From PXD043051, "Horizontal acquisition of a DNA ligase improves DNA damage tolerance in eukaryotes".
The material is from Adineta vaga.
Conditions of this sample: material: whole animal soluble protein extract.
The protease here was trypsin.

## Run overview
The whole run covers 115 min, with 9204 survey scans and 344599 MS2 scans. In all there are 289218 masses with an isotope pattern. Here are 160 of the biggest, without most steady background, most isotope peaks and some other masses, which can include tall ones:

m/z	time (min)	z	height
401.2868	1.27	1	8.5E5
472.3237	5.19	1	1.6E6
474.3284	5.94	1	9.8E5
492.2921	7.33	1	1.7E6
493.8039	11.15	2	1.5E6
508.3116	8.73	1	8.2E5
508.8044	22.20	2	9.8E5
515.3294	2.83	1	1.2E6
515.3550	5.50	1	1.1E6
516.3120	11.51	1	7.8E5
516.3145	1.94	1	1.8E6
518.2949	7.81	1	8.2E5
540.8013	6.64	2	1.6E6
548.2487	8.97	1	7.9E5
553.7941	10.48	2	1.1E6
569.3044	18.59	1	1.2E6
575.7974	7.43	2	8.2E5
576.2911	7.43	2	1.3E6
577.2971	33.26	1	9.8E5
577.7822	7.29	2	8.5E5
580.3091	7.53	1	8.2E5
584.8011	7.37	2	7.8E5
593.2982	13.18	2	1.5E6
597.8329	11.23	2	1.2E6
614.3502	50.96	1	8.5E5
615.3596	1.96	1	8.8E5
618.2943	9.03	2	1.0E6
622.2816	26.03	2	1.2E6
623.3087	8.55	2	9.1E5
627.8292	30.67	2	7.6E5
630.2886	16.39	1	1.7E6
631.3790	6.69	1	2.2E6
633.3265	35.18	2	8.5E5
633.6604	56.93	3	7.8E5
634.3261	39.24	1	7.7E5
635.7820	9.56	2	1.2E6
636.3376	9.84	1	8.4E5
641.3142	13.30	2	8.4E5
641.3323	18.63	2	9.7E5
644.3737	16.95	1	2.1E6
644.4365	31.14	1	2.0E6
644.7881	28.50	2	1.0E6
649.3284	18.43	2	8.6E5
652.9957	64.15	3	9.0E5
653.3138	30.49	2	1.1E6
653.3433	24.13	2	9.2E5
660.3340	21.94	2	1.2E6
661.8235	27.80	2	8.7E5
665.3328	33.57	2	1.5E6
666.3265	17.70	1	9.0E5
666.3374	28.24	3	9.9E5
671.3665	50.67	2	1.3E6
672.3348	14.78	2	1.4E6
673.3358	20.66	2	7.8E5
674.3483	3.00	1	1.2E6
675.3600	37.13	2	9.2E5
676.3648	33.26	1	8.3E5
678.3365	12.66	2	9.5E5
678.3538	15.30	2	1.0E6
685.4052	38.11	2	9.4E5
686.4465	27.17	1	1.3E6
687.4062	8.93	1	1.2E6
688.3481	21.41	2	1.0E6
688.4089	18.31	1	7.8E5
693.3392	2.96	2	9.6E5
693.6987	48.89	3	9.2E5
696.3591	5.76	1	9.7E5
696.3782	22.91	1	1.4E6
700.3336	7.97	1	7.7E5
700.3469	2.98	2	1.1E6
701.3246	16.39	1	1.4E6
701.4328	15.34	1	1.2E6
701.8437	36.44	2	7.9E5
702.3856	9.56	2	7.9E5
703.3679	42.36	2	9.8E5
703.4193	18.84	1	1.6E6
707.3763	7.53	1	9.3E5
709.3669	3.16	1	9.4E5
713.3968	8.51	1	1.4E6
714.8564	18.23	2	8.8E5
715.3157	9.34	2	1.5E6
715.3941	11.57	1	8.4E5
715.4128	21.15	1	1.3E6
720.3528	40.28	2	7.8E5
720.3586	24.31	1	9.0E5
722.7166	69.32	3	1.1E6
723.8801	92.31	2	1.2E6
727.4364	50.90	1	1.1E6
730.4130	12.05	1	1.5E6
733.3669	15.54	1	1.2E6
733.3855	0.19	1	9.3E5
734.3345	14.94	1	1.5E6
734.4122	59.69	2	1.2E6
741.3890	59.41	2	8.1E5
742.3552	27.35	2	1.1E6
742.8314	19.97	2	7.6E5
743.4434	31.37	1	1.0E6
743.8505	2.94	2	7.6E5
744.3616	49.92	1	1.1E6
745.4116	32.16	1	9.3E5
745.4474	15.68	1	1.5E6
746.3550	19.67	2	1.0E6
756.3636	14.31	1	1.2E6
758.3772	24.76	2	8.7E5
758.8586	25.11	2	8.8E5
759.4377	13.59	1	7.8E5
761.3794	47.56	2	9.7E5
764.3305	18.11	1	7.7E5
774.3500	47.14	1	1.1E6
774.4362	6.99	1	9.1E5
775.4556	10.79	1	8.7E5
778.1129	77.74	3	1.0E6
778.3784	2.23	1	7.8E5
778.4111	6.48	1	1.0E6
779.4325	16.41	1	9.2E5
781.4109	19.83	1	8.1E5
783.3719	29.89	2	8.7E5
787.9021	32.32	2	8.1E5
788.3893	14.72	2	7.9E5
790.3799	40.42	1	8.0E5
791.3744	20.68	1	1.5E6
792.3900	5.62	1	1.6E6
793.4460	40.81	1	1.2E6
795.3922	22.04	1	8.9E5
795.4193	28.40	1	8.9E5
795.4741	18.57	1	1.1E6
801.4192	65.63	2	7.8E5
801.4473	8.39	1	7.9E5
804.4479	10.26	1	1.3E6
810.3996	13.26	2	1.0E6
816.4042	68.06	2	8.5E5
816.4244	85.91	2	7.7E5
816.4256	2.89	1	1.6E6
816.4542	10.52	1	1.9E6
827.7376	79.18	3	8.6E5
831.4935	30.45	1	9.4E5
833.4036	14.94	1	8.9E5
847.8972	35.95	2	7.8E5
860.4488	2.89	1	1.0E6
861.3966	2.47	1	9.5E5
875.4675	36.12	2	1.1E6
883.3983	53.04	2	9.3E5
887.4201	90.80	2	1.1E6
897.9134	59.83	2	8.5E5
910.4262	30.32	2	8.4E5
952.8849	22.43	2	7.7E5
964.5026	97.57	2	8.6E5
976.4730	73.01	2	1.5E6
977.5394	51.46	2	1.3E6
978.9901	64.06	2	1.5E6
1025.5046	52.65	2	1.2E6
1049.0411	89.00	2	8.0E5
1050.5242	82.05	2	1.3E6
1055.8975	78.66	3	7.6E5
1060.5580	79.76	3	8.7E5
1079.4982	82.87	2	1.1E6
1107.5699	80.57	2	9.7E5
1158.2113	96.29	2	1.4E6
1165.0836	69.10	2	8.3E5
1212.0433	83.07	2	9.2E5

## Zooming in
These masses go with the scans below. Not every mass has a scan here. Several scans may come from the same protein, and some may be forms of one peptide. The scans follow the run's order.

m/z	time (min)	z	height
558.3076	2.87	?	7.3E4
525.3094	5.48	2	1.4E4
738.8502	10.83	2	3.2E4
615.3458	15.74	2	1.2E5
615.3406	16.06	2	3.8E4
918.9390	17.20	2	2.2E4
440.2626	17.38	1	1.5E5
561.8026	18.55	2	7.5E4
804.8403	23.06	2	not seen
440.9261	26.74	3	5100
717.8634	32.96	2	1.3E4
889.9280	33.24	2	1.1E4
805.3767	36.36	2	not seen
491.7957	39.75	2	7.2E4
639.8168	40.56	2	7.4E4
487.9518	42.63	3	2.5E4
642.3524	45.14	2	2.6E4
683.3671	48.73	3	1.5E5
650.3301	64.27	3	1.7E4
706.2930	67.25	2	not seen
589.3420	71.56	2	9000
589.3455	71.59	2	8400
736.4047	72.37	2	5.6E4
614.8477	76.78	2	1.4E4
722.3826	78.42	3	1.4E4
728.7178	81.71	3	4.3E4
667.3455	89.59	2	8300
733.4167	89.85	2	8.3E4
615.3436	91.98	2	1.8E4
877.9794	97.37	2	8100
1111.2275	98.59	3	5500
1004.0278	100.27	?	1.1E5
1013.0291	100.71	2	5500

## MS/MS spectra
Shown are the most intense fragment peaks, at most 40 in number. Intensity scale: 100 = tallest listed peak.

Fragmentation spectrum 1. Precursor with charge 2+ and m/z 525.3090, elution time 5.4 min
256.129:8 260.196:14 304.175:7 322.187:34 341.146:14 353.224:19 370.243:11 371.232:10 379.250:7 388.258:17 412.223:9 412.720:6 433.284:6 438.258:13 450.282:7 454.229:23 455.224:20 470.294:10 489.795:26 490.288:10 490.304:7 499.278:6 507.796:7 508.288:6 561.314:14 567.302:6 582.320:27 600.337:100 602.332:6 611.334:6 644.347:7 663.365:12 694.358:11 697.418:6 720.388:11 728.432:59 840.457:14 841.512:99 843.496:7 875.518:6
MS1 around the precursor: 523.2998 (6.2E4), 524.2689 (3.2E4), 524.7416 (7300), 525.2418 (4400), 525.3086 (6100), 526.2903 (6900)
Ions assigned:
- 260.196: y2+
- 388.258: y3+
- 600.337: y5+
- 728.432: y6+
- 841.512: y7+
- 489.795: y8++
- 322.187: b3+
- 450.282: b4+
- 370.243: y3-H2O+
- 371.232: y3-NH3+
- 582.320: y5-H2O+
- 304.175: b3-H2O+
- 644.347: b6-H2O+
- 341.146: int(PDQ)
- 454.229: int(PDQL)
Peptide: AHLKPDQLK
Confidence: near certain

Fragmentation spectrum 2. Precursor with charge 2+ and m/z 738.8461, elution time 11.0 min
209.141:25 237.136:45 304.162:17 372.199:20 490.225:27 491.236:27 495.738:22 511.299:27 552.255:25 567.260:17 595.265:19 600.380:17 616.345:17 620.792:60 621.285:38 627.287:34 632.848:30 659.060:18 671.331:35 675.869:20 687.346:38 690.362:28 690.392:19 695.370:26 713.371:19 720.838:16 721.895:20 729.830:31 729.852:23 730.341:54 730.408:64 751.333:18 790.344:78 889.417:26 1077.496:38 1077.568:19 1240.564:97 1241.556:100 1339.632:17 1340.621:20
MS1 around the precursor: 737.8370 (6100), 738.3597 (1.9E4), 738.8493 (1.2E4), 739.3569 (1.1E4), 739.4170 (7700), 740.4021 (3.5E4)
Ions assigned:
- 304.162: y2+
- 490.225: y4+
- 627.287: y5+
- 790.344: y6+
- 889.417: y7+
- 495.738: y8++
- 1077.496: y9+
- 1240.564: y10+
- 620.792: y10++
- 1339.632: y11+
- 237.136: b2+
- 687.346: b6+
- 209.141: a2+
- 372.199: a3+
- 729.852: precursor-H2O++
- 730.341: precursor-NH3++
Peptide: HVYSTVYHGEQ[+0.9840]R
Confidence: near certain

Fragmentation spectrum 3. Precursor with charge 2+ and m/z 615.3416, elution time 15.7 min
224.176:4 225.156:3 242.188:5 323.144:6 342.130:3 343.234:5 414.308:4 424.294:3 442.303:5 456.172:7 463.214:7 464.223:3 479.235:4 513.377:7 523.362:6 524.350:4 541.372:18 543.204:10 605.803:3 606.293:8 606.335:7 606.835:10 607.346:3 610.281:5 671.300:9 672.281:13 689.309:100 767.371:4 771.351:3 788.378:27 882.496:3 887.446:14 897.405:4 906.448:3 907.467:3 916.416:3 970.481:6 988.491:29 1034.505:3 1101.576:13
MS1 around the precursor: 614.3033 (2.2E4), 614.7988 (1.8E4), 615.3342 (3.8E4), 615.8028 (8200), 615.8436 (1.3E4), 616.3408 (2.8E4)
Ions assigned:
- 463.214: y4+
- 689.309: y6+
- 788.378: y7+
- 887.446: y8+
- 988.491: y9+
- 1101.576: y10+
- 242.188: b2+
- 343.234: b3+
- 442.303: b4+
- 541.372: b5+
- 882.496: b8+
- 671.300: y6-H2O+
- 672.281: y6-NH3+
- 771.351: y7-NH3+
- 970.481: y9-H2O+
- 224.176: b2-H2O+
- 424.294: b4-H2O+
- 523.362: b5-H2O+
- 524.350: b5-NH3+
- 414.308: a4+
- 513.377: a5+
- 606.335: precursor-H2O++
- 342.130: int(PED)
- 456.172: int(PEDN)
- 543.204: int(PEDNS)
- 606.835: precursor-H2O++ M+1
Peptide: KLTVVPEDNSK
Confidence: near certain

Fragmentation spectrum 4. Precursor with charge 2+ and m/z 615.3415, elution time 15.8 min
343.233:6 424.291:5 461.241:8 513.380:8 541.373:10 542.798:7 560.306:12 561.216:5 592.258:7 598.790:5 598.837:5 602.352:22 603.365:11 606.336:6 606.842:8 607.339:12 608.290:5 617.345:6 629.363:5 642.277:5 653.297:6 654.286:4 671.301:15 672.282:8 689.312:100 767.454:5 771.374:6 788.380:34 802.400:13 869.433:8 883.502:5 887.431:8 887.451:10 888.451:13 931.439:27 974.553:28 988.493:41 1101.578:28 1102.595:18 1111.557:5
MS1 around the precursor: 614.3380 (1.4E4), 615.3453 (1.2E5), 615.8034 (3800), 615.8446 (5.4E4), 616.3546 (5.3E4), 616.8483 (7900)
The same precursor as scan 3 and at about the same time. The peaks in common include scan 3's b3+, b5+, y6+, y7+, y8+, y9+ and y10+.
Ions assigned:
- 592.258: y5+
- 689.312: y6+
- 788.380: y7+
- 887.451: y8+
- 988.493: y9+
- 1101.578: y10+
- 343.233: b3+
- 541.373: b5+
- 671.301: y6-H2O+
- 672.282: y6-NH3+
- 869.433: y8-H2O+
- 424.291: b4-H2O+
- 513.380: a5+
- 606.336: precursor-H2O++
- 606.842: precursor-H2O++ M+1
- 607.339: precursor-H2O++ M+2
Peptide: KLTVVPEDNSK
Confidence: near certain

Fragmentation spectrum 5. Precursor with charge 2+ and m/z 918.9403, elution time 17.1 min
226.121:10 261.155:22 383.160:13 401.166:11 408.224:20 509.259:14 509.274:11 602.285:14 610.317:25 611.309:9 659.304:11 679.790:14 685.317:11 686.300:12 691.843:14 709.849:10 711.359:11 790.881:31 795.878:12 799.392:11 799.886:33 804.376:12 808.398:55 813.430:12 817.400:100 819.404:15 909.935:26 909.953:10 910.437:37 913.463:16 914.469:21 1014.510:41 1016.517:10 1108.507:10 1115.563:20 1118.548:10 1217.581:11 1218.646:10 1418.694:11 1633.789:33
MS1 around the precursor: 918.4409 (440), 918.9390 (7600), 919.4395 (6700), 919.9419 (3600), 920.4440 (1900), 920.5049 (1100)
Ions assigned: nothing assigned
Peptide: no peptide assigned

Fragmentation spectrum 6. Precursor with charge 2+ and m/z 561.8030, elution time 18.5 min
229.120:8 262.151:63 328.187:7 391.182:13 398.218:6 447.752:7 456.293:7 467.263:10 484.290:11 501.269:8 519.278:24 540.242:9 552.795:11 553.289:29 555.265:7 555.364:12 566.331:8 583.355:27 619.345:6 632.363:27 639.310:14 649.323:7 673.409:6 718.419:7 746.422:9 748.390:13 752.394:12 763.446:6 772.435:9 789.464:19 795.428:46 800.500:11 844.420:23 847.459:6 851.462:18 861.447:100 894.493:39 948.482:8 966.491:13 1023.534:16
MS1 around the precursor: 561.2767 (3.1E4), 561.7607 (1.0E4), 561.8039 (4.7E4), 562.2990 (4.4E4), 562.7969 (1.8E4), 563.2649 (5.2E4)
Ions assigned:
- 262.151: y2+
- 540.242: y4+
- 639.310: y5+
- 752.394: y6+
- 851.462: y7+
- 966.491: y8+
- 484.290: b4+
- 583.355: b5+
- 746.422: b6+
- 861.447: b7+
- 948.482: b8+
- 467.263: b4-NH3+
- 566.331: b5-NH3+
- 844.420: b7-NH3+
- 456.293: a4+
- 555.364: a5+
- 552.795: precursor-H2O++
- 553.289: precursor-NH3++
- 328.187: int(DVI)
Peptide: RDVIVYDSR
Confidence: near certain

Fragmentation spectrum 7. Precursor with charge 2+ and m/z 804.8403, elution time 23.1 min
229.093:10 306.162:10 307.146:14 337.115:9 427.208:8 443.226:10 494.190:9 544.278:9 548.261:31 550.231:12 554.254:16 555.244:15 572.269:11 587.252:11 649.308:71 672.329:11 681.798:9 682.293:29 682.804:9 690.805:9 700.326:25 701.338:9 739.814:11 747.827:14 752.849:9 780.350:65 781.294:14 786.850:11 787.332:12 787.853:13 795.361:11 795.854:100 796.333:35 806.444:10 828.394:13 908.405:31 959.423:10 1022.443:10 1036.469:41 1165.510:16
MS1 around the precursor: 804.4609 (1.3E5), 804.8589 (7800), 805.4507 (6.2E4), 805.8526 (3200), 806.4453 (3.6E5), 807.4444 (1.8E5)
Ions assigned:
- 307.146: y2+
- 550.231: y4+
- 781.294: y6+
- 1022.443: y8+
- 427.208: b4+
- 700.326: b6+
- 828.394: b7+
- 587.252: b10++
- 672.329: a6+
- 796.333: precursor-NH3++
Peptide: HAAFC[+57.0215]LQC[+57.0215]ANEC[+57.0215]K
Confidence: near certain

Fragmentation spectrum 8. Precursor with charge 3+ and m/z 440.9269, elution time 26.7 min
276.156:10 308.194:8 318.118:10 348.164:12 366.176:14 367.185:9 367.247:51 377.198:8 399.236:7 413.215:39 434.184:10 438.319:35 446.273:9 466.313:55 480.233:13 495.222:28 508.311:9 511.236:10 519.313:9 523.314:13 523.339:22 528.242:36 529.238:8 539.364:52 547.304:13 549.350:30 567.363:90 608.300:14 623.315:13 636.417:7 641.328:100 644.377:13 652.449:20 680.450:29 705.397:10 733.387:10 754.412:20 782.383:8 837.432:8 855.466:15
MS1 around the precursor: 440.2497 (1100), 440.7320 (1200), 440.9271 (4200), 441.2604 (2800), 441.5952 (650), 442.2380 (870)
Ions assigned:
- 276.156: y2+
- 413.215: y3+
- 528.242: y4+
- 641.328: y5+
- 754.412: y6+
- 855.466: y7+
- 367.247: b3+
- 466.313: b4+
- 567.363: b5+
- 680.450: b6+
- 523.314: b9++
- 623.315: y5-H2O+
- 549.350: b5-H2O+
- 446.273: b8-NH3++
- 438.319: a4+
- 652.449: a6+
- 366.176: int(IDH)
- 495.222: int(IDHE)
Peptide: RPIVTIIDHEK
Confidence: near certain

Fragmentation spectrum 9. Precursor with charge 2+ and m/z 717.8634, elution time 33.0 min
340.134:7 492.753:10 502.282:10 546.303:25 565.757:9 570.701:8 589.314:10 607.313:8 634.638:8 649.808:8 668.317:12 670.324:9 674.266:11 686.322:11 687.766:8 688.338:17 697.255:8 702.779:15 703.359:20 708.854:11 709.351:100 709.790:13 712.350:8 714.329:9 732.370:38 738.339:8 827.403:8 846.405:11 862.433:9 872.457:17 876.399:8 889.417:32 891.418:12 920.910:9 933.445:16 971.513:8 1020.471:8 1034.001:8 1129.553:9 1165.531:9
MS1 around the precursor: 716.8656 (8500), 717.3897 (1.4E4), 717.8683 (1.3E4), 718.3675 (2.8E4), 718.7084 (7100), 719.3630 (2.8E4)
Ions assigned: nothing assigned
Peptide: no peptide assigned

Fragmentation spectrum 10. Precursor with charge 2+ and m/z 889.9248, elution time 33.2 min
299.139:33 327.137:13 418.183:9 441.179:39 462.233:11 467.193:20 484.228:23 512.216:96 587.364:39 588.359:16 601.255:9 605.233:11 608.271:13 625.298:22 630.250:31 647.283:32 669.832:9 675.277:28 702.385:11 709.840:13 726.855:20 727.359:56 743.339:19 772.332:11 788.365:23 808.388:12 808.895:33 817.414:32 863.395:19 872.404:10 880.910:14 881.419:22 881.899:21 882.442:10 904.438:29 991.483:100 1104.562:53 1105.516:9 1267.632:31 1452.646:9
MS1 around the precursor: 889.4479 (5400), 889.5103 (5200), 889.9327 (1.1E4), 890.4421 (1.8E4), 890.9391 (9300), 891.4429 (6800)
Ions assigned:
- 587.364: y5+
- 702.385: y6+
- 817.414: y7+
- 904.438: y8+
- 991.483: y9+
- 1104.562: y10+
- 1267.632: y11+
- 669.832: y12++
- 726.855: y13++
- 808.388: y14++
- 327.137: b2+
- 441.179: b3+
- 512.216: b4+
- 675.277: b5+
- 788.365: b6+
- 299.139: a2+
- 647.283: a5+
- 880.910: precursor-H2O++
- 881.419: precursor-NH3++
- 462.233: int(NAYL)
Peptide: YYNAYLSSDDGNIRK
Confidence: near certain

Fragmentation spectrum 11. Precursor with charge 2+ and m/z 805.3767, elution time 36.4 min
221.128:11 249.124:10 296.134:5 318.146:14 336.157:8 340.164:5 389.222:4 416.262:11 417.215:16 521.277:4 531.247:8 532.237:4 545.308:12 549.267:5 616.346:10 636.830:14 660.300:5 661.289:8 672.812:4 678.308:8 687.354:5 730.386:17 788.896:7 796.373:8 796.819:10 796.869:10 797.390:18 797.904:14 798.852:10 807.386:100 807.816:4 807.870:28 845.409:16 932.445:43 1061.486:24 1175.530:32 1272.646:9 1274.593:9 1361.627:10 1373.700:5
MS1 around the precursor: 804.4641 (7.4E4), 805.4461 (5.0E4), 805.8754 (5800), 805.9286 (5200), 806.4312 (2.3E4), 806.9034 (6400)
Ions assigned:
- 416.262: y3+
- 545.308: y4+
- 616.346: y5+
- 730.386: y6+
- 845.409: y7+
- 932.445: y8+
- 1061.486: y9+
- 531.247: y9++
- 1175.530: y10+
- 1274.593: y11+
- 1361.627: y12+
- 249.124: b2+
- 336.157: b3+
- 549.267: b5+
- 678.308: b6+
- 672.812: y12-NH3++
- 318.146: b3-H2O+
- 417.215: b4-H2O+
- 532.237: b5-NH3+
- 660.300: b6-H2O+
- 661.289: b6-NH3+
- 221.128: a2+
- 796.373: precursor-H2O++
- 796.869: precursor-NH3++
Peptide: TFSVNESDNAELQR
Confidence: near certain

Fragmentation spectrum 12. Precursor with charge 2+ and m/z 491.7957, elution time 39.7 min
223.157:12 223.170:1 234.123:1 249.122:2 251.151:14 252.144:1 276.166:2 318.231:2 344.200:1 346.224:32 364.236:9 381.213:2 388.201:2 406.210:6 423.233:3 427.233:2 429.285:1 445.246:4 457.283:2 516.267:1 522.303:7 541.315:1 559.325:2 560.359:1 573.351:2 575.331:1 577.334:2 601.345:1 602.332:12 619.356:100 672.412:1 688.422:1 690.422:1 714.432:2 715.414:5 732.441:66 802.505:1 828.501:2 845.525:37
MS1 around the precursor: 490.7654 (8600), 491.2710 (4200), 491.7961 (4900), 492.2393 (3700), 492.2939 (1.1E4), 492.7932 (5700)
Ions assigned:
- 276.166: y2+
- 423.233: y3+
- 522.303: y4+
- 619.356: y5+
- 732.441: y6+
- 845.525: y7+
- 251.151: b2+
- 364.236: b3+
- 560.359: b5+
- 406.210: y3-NH3+
- 601.345: y5-H2O+
- 602.332: y5-NH3+
- 714.432: y6-H2O+
- 715.414: y6-NH3+
- 828.501: y7-NH3+
- 346.224: b3-H2O+
- 223.157: a2+
- 249.122: int(FT)
- 344.200: int(PVF)
- 445.246: int(PVFT)
- 457.283: int(IPVF)
Peptide: HLIPVFTR
Confidence: likely
Close rivals: HIIPVFTR (long shot)
Leucine and isoleucine cannot be told apart here.

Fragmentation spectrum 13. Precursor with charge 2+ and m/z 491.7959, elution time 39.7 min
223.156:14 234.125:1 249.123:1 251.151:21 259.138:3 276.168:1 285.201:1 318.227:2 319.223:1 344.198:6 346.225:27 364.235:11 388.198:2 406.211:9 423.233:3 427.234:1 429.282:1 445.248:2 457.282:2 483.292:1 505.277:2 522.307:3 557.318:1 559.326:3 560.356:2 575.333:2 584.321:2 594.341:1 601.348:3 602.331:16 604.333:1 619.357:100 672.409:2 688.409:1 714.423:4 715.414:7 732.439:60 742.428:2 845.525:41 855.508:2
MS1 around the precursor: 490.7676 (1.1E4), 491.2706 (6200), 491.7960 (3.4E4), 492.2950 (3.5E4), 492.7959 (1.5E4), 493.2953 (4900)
Ions assigned:
- 276.168: y2+
- 423.233: y3+
- 522.307: y4+
- 619.357: y5+
- 732.439: y6+
- 845.525: y7+
- 251.151: b2+
- 364.235: b3+
- 560.356: b5+
- 259.138: y2-NH3+
- 406.211: y3-NH3+
- 505.277: y4-NH3+
- 601.348: y5-H2O+
- 602.331: y5-NH3+
- 714.423: y6-H2O+
- 715.414: y6-NH3+
- 346.225: b3-H2O+
- 223.156: a2+
- 249.123: int(FT)
- 344.198: int(PVF)
- 445.248: int(PVFT)
- 457.282: int(IPVF)
Peptide: HLIPVFTR
Confidence: likely
Close rivals: HIIPVFTR (long shot)
Leucine and isoleucine cannot be told apart here.

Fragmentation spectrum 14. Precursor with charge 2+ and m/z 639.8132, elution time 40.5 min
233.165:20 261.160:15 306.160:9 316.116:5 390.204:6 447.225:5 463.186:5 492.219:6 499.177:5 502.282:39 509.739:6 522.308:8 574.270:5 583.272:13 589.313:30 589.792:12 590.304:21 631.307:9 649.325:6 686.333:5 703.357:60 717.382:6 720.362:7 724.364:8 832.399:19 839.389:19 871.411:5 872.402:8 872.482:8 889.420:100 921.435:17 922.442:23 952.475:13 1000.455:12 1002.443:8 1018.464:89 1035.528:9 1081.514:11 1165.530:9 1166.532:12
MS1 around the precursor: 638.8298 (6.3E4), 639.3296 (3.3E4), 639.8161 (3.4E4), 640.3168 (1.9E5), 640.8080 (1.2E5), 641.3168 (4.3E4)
Ions assigned: nothing assigned
Peptide: unassigned

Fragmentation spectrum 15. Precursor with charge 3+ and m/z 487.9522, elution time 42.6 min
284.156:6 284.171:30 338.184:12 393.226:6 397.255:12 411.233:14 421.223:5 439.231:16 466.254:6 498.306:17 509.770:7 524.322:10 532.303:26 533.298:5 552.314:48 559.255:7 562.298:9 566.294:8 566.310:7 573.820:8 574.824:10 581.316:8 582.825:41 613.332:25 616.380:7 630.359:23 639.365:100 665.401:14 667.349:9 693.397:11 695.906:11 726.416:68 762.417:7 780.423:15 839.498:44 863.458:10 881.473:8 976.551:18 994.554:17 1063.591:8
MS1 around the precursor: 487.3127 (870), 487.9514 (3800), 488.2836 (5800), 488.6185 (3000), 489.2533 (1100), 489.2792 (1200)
Ions assigned:
- 284.171: y2+
- 397.255: y3+
- 498.306: y4+
- 613.332: y5+
- 1063.591: y9+
- 532.303: y9++
- 582.825: y10++
- 639.365: y11++
- 695.906: y12++
- 533.298: b10++
- 573.820: y10-H2O++
- 630.359: y11-H2O++
Peptide: AILTTHLVDTIHK
Confidence: very likely

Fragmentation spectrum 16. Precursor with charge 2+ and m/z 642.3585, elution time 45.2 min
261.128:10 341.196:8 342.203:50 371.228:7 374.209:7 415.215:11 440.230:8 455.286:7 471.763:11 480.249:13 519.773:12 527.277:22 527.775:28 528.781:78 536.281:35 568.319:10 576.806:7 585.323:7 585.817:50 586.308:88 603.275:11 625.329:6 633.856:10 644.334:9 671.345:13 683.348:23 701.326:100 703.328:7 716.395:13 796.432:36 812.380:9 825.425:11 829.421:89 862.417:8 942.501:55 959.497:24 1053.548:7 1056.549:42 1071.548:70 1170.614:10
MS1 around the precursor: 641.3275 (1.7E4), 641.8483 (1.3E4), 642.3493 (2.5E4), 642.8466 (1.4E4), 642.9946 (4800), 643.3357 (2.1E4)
Ions assigned:
- 586.308: y4+
- 701.326: y5+
- 829.421: y6+
- 415.215: y6++
- 942.501: y7+
- 471.763: y7++
- 1071.548: y8+
- 536.281: y8++
- 1170.614: y9+
- 585.817: y9++
- 342.203: b3+
- 455.286: b4+
- 812.380: y6-NH3+
- 1053.548: y8-H2O+
- 527.277: y8-H2O++
- 576.806: y9-H2O++
- 341.196: b6-NH3++
- 371.228: int(EIK)
- 527.775: y8-H2O++ M+1
Peptide: IVEIKDFYTR
Confidence: near certain

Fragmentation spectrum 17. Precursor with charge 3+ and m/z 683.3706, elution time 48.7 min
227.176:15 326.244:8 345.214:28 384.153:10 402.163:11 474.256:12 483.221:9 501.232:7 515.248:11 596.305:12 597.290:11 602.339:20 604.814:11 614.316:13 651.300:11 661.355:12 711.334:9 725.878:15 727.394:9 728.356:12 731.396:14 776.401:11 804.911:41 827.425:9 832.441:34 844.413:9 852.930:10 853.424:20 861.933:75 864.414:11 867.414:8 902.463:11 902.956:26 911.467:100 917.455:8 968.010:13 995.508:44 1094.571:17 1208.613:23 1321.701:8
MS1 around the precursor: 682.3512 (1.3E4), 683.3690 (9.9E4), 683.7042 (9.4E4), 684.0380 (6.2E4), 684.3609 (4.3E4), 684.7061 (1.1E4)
Ions assigned:
- 1208.613: y10+
- 604.814: y10++
- 1321.701: y11+
- 661.355: y11++
- 911.467: y16++
- 968.010: y17++
- 227.176: b2+
- 727.394: b7+
- 596.305: y10-NH3++
- 902.463: y16-H2O++
- 902.956: y16-NH3++
Peptide: LLSEVNALTSEKSLC[+71.0371]EIK
Confidence: long shot

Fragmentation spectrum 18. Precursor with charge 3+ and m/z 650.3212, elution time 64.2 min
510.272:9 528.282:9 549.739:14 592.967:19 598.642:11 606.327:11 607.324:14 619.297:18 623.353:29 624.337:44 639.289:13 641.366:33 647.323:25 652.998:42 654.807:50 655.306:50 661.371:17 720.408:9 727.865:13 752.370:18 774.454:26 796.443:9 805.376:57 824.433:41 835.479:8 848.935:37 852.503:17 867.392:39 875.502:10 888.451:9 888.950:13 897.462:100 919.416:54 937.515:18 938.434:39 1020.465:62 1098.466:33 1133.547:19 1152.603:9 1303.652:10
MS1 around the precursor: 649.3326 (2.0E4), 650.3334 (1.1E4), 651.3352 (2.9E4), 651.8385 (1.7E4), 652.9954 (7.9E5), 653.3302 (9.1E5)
Ions assigned: nothing assigned
Peptide: none found

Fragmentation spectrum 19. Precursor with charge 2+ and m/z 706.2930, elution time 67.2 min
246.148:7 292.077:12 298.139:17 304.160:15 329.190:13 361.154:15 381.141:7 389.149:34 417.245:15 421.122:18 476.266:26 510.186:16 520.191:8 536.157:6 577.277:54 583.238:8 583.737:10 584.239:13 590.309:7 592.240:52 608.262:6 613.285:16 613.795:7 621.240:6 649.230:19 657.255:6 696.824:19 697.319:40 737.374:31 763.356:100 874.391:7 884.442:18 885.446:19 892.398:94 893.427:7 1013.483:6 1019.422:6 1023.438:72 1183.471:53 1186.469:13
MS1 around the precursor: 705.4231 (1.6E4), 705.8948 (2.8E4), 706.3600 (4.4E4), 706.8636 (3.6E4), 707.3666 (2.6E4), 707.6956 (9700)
Ions assigned: nothing assigned
Peptide: not identified

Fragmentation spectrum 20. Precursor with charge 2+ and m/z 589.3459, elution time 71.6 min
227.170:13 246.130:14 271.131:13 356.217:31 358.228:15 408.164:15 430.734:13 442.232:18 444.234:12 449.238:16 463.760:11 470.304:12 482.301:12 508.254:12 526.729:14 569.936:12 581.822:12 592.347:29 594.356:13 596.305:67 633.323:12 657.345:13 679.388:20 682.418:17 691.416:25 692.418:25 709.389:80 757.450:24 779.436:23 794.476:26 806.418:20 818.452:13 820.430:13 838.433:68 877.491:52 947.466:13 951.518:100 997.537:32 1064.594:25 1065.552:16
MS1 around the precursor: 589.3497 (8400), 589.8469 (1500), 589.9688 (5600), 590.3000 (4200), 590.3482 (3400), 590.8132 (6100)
Ions assigned:
- 449.238: y4+
- 596.305: y5+
- 709.389: y6+
- 838.433: y7+
- 951.518: y8+
- 1064.594: y9+
- 820.430: y7-H2O+
- 356.217: int(LIE)
Peptide: LLIEIFSNTK
Confidence: near certain

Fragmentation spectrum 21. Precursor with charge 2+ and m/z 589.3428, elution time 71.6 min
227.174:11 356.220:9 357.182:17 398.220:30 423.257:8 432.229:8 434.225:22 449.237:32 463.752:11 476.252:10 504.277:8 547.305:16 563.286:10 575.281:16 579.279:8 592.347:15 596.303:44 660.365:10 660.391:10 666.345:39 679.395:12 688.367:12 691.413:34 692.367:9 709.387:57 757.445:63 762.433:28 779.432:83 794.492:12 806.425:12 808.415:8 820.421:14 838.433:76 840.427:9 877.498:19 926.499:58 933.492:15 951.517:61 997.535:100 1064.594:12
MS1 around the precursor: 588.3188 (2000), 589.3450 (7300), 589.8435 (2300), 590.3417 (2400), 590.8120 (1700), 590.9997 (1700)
The same precursor as scan 20 and at about the same time. Shared peaks include that scan's y4+, y5+, y6+, y7+, y8+ and y9+.
Ions assigned:
- 449.237: y4+
- 596.303: y5+
- 709.387: y6+
- 838.433: y7+
- 951.517: y8+
- 476.252: y8++
- 1064.594: y9+
- 227.174: b2+
- 579.279: y5-NH3+
- 692.367: y6-NH3+
- 820.421: y7-H2O+
- 933.492: y8-H2O+
- 356.220: int(LIE)
Peptide: LLIEIFSNTK
Confidence: very likely

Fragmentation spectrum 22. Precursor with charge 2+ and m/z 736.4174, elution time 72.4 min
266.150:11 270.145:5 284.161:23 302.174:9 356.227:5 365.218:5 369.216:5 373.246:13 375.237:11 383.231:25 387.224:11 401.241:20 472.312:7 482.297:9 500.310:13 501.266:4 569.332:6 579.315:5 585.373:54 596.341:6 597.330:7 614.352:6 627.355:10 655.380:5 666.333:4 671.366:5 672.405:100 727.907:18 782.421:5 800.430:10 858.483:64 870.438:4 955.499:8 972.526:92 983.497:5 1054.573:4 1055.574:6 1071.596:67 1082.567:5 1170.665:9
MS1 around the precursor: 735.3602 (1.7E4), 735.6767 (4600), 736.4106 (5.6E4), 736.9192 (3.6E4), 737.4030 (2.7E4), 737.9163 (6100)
Ions assigned:
- 375.237: y3+
- 585.373: y5+
- 672.405: y6+
- 858.483: y7+
- 972.526: y8+
- 1071.596: y9+
- 1170.665: y10+
- 302.174: b3+
- 401.241: b4+
- 500.310: b5+
- 614.352: b6+
- 800.430: b7+
- 655.380: y6-NH3+
- 955.499: y8-NH3+
- 1054.573: y9-NH3+
- 627.355: y11-H2O++
- 671.366: y12-NH3++
- 284.161: b3-H2O+
- 383.231: b4-H2O+
- 482.297: b5-H2O+
- 596.341: b6-H2O+
- 597.330: b6-NH3+
- 782.421: b7-H2O+
- 870.438: b8-NH3+
- 373.246: a4+
- 472.312: a5+
- 727.907: precursor-NH3++
- 387.224: int(STVV)
- 1055.574: y9-NH3+ M+1
Peptide: LSTVVNWSPISIR
Confidence: near certain

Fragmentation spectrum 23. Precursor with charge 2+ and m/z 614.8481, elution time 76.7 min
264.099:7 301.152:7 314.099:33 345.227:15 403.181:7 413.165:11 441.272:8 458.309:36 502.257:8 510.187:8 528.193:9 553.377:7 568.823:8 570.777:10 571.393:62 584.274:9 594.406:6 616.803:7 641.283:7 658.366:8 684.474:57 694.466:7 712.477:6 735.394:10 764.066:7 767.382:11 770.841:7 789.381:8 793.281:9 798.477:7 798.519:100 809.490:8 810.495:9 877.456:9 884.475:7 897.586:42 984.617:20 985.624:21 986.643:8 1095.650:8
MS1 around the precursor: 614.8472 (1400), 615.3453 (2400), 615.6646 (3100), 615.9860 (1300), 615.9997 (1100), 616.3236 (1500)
Ions assigned:
- 345.227: y3+
- 458.309: y4+
- 571.393: y5+
- 684.474: y6+
- 798.519: y7+
- 897.586: y8+
- 984.617: y9+
- 884.475: b8+
- 1095.650: y10-H2O+
- 314.099: b3-H2O+
- 413.165: b4-H2O+
- 528.193: b5-NH3+
- 641.283: b6-NH3+
- 301.152: int(SVN)
- 985.624: y9+ M+1
Peptide: DESVNILLGLR
Confidence: near certain

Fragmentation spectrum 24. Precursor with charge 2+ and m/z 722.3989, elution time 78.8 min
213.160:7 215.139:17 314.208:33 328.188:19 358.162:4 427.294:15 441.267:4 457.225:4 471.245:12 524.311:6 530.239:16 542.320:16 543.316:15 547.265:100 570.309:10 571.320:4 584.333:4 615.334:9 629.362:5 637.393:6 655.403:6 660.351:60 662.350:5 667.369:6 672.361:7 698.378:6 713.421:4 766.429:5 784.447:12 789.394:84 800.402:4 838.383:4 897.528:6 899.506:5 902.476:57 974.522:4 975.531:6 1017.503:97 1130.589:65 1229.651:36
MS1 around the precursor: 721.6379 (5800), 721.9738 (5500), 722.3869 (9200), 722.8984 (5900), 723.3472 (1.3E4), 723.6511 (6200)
Ions assigned:
- 547.265: y5+
- 660.351: y6+
- 789.394: y7+
- 902.476: y8+
- 1017.503: y9+
- 1130.589: y10+
- 1229.651: y11+
- 615.334: y11++
- 215.139: b2+
- 314.208: b3+
- 427.294: b4+
- 542.320: b5+
- 655.403: b6+
- 784.447: b7+
- 897.528: b8+
- 530.239: y5-NH3+
- 524.311: b5-H2O+
- 637.393: b6-H2O+
- 766.429: b7-H2O+
- 213.160: int(IV)
- 328.188: int(VID)
- 358.162: int(DIE)
- 471.245: int(IDIE)
Peptide: TIVIDIELPSGMR
Confidence: near certain

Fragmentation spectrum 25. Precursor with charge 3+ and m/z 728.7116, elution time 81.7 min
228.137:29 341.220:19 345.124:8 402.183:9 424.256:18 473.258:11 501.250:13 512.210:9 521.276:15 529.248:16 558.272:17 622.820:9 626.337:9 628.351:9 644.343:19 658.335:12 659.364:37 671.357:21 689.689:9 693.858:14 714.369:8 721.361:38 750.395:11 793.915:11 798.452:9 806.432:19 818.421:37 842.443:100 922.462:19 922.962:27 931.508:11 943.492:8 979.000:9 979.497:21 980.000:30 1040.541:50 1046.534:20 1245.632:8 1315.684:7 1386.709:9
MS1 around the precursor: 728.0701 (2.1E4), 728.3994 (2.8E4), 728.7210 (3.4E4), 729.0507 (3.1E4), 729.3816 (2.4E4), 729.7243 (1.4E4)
Ions assigned: nothing assigned
Peptide: no reliable match

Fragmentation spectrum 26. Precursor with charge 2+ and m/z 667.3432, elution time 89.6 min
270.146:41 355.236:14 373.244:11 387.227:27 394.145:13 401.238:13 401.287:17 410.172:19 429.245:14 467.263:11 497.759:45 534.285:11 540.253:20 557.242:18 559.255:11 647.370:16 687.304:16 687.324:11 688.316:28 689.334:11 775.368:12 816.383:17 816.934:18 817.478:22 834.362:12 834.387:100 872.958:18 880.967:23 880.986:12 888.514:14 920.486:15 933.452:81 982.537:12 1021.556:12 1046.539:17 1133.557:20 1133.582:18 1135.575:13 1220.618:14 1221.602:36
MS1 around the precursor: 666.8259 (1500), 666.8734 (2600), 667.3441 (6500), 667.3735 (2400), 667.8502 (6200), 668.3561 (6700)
Ions assigned:
- 540.253: y4+
- 687.324: y5+
- 834.387: y6+
- 933.452: y7+
- 1046.539: y8+
- 1133.582: y9+
- 1220.618: y10+
- 401.238: b4+
- 647.370: b6+
- 816.383: y6-H2O+
- 270.146: b3-H2O+
- 373.244: a4+
- 387.227: int(SSLV)
- 394.145: int(FDM)
- 410.172: int(FFD)
- 557.242: int(FFFD)
Peptide: LSSLVFFFDMK
Confidence: near certain

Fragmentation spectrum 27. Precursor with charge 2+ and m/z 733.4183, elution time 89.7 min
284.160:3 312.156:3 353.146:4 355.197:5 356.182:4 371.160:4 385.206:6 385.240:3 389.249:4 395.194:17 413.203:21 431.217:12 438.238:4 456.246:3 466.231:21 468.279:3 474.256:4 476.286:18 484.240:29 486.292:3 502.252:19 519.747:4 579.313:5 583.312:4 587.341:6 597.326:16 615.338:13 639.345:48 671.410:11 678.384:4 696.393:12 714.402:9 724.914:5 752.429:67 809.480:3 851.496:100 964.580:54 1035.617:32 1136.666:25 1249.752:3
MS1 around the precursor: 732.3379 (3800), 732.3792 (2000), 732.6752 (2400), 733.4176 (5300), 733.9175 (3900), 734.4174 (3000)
Ions assigned:
- 389.249: y3+
- 476.286: y4+
- 639.345: y5+
- 752.429: y6+
- 851.496: y7+
- 964.580: y8+
- 1035.617: y9+
- 1136.666: y10+
- 1249.752: y11+
- 431.217: b4+
- 502.252: b5+
- 615.338: b6+
- 714.402: b7+
- 312.156: b3-H2O+
- 413.203: b4-H2O+
- 484.240: b5-H2O+
- 597.326: b6-H2O+
- 696.393: b7-H2O+
- 809.480: b8-H2O+
- 474.256: a5+
- 587.341: a6+
Peptide: ESLTALVLYSLTR
Confidence: near certain

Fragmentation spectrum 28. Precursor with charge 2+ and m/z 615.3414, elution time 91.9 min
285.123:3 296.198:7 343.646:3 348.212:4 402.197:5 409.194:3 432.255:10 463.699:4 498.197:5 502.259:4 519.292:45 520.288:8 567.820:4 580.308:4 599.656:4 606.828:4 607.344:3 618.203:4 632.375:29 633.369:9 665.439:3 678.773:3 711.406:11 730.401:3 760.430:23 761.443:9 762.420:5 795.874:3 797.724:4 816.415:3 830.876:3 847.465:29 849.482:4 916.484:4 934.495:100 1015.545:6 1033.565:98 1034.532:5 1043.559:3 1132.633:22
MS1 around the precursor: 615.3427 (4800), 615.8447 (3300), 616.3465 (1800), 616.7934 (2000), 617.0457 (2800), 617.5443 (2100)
Ions assigned:
- 432.255: y4+
- 519.292: y5+
- 632.375: y6+
- 760.430: y7+
- 847.465: y8+
- 934.495: y9+
- 1033.565: y10+
- 1132.633: y11+
- 296.198: b3+
- 711.406: b7+
- 502.259: y5-NH3+
- 916.484: y9-H2O+
- 1015.545: y10-H2O+
- 580.308: b6-H2O+
- 606.828: precursor-NH3++
- 402.197: int(VSSQ)
Peptide: PVVSSQISTVGR
Confidence: very likely

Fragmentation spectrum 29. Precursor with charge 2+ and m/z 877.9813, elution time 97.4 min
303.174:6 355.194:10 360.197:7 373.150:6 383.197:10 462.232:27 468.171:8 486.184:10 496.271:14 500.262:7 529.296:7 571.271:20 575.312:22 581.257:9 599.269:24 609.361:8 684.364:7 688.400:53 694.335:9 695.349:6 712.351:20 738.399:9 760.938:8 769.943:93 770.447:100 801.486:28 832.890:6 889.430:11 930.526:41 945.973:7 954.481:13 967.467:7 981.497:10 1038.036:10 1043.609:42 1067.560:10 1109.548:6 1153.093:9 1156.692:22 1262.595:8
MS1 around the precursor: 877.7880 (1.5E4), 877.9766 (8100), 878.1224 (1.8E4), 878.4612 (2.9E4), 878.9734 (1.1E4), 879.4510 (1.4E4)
Ions assigned:
- 462.232: y4+
- 575.312: y5+
- 688.400: y6+
- 801.486: y7+
- 930.526: y8+
- 1043.609: y9+
- 1156.692: y10+
- 769.943: y14++
- 486.184: b5+
- 599.269: b6+
- 712.351: b7+
- 954.481: b9+
- 1067.560: b10+
- 760.938: y14-H2O++
- 468.171: b5-H2O+
- 581.257: b6-H2O+
- 694.335: b7-H2O+
- 571.271: a6+
- 609.361: int(PDGLLL)
- 770.447: y14++ M+1
Peptide: DTPDGLLLELLINNSK
Confidence: near certain

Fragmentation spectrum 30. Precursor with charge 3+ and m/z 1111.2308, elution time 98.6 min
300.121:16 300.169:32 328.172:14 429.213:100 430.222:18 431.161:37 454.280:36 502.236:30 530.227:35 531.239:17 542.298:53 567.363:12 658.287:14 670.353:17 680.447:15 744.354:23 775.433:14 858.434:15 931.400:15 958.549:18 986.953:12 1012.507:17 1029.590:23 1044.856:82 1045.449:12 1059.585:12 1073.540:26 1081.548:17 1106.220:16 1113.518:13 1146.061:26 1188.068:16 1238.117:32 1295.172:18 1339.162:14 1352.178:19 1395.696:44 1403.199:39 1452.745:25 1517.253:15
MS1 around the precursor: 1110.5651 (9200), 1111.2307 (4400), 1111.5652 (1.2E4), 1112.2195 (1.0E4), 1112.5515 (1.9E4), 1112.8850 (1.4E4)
Ions assigned:
- 454.280: y4+
- 567.363: y5+
- 680.447: y6+
- 958.549: y8+
- 1029.590: y9+
- 1238.117: y22++
- 1352.178: y24++
- 1395.696: y25++
- 300.169: b2+
- 429.213: b3+
- 542.298: b4+
- 744.354: b6+
Peptide: IWELSDIDEDGALDRNEFAIAMFLIHGLK
Confidence: very likely
Looks chimeric with: SDPMVQC[+57.0215]IIEESGEHIVAGAGELHLEIC[+57.0215]LK (3+), giving b3+ 300.121, b4+ 431.161, b5+ 530.227, b6+ 658.287, y6+ 775.433, b8+ 931.400

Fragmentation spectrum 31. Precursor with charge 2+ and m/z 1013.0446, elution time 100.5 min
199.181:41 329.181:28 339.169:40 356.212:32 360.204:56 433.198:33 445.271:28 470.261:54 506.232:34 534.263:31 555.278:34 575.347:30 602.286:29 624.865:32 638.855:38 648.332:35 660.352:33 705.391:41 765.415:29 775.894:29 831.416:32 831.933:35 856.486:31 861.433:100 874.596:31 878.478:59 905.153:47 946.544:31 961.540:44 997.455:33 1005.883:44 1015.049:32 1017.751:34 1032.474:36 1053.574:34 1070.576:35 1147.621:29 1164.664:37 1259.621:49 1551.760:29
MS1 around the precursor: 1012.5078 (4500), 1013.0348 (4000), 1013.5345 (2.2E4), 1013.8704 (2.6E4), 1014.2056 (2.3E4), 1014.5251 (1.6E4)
Ions assigned:
- 575.347: y5+
- 1164.664: y10+
- 356.212: b3+
- 470.261: b4+
- 861.433: b7+
- 1147.621: y10-NH3+
Peptide: IELNYDLLSLFEIDISK
Confidence: very likely

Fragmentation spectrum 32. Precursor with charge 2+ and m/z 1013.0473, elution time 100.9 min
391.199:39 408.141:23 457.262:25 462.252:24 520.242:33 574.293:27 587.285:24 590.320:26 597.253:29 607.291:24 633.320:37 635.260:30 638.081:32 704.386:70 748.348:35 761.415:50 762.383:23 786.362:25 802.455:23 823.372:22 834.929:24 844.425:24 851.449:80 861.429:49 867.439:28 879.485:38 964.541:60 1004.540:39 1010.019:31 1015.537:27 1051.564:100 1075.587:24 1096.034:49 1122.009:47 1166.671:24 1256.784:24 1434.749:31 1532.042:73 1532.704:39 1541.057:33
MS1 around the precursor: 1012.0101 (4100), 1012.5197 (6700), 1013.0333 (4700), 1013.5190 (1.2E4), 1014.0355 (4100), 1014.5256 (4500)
Ions assigned:
- 462.252: y4+
- 704.386: y6+
- 851.449: y7+
- 964.541: y8+
- 1051.564: y9+
- 633.320: b5+
- 748.348: b6+
- 861.429: b7+
- 1004.540: precursor-NH3++
- 391.199: int(LNY)
- 520.242: int(ELNY)
Peptide: IELNYDLLSLFEIDISK
Confidence: near certain

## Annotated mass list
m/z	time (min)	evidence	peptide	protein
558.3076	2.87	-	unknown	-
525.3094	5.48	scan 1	AHLKPDQLK	Epidermal growth factor receptor substrate 15-like 1 (A0A814CI14)
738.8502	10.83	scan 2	HVYSTVYHGEQ[+0.9840]R	Uncharacterized protein (A0A815RJF6)
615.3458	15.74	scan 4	KLTVVPEDNSK	Uncharacterized protein (A0A813ZAA8)
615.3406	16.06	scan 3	KLTVVPEDNSK	Uncharacterized protein (A0A813ZAA8)
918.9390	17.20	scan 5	unknown	-
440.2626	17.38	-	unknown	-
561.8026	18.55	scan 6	RDVIVYDSR	Uncharacterized protein (A0A813ZAA8)
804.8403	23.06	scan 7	HAAFC[+57.0215]LQC[+57.0215]ANEC[+57.0215]K	E3 ubiquitin-protein ligase Hakai (A0A814R9T4)
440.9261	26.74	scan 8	RPIVTIIDHEK	Uncharacterized protein (A0A815RJF6)
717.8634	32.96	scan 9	unknown	-
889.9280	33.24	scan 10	YYNAYLSSDDGNIRK	Uncharacterized protein (A0A813TCG2)
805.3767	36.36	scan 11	TFSVNESDNAELQR	Epidermal growth factor receptor substrate 15-like 1 (A0A814CI14)
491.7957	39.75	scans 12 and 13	HLIPVFTR (I or L uncertain)	Uncharacterized protein (A0A813ZAA8)
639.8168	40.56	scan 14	unknown	-
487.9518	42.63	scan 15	AILTTHLVDTIHK	GP-PDE domain-containing protein (A0A815PR85)
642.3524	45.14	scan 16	IVEIKDFYTR	Uncharacterized protein (A0A813ZAA8)
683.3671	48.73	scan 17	LLSEVNALTSEKSLC[+71.0371]EIK (only a guess)	Epidermal growth factor receptor substrate 15-like 1 (A0A814CI14), if the peptide is right
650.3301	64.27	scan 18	unknown	-
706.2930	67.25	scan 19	unknown	-
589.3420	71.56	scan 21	LLIEIFSNTK	Uncharacterized protein (A0A815RJF6)
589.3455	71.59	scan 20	LLIEIFSNTK	Uncharacterized protein (A0A815RJF6)
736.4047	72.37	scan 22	LSTVVNWSPISIR	Uncharacterized protein (A0A813ZAA8)
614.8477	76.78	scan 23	DESVNILLGLR	Uncharacterized protein (A0A813TCG2)
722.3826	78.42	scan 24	TIVIDIELPSGMR	Uncharacterized protein (A0A813ZAA8)
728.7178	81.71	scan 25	unknown	-
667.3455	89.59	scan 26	LSSLVFFFDMK	GP-PDE domain-containing protein (A0A815PR85)
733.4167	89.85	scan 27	ESLTALVLYSLTR	Uncharacterized protein (A0A813ZAA8)
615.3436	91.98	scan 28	PVVSSQISTVGR	Uncharacterized protein (A0A813ZAA8)
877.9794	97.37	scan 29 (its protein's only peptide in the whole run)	DTPDGLLLELLINNSK	ZMYM2-like/QRICH1 C-terminal domain-containing protein (A0A813SJ44) (rests on one peptide)
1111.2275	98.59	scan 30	IWELSDIDEDGALDRNEFAIAMFLIHGLK	Epidermal growth factor receptor substrate 15-like 1 (A0A814CI14)
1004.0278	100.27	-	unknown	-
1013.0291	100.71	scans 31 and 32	IELNYDLLSLFEIDISK	Uncharacterized protein (A0A813ZAA8)

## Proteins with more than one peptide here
- Scans 1, 11 and 30: 3 peptides of Epidermal growth factor receptor substrate 15-like 1 (JYZ213_LOCUS12735, A0A814CI14, Adineta steineri). These scans cover residues 48-56, 168-196 and 355-368 of its 781 residues. Scan 17 may belong here too.
- Scans 2, 8, 20 and 21: 3 peptides of Uncharacterized protein (EDS130_LOCUS41260, A0A815RJF6, Adineta ricciae). These scans cover residues 10-21, 203-213 and 252-261 of its 1312 residues.
- Scans 3, 4, 6, 12, 13, 16, 22, 24, 27, 28, 31 and 32: 9 peptides of Uncharacterized protein (EDS130_LOCUS9512, A0A813ZAA8, Adineta ricciae). These scans cover residues 106-114, 321-337, 360-367, 422-431, 503-514, 1424-1436, 1509-1519, 1709-1721 and 1773-1785 of its 1836 residues.
- Scans 10 and 23: 2 peptides of Uncharacterized protein (IZO911_LOCUS7443, A0A813TCG2, Adineta steineri). These scans cover residues 353-367 and 498-508 of its 525 residues.
- Scans 15 and 26: 2 peptides of GP-PDE domain-containing protein (EDS130_LOCUS16198, A0A815PR85, Adineta ricciae). These scans cover residues 108-118 and 202-214 of its 261 residues.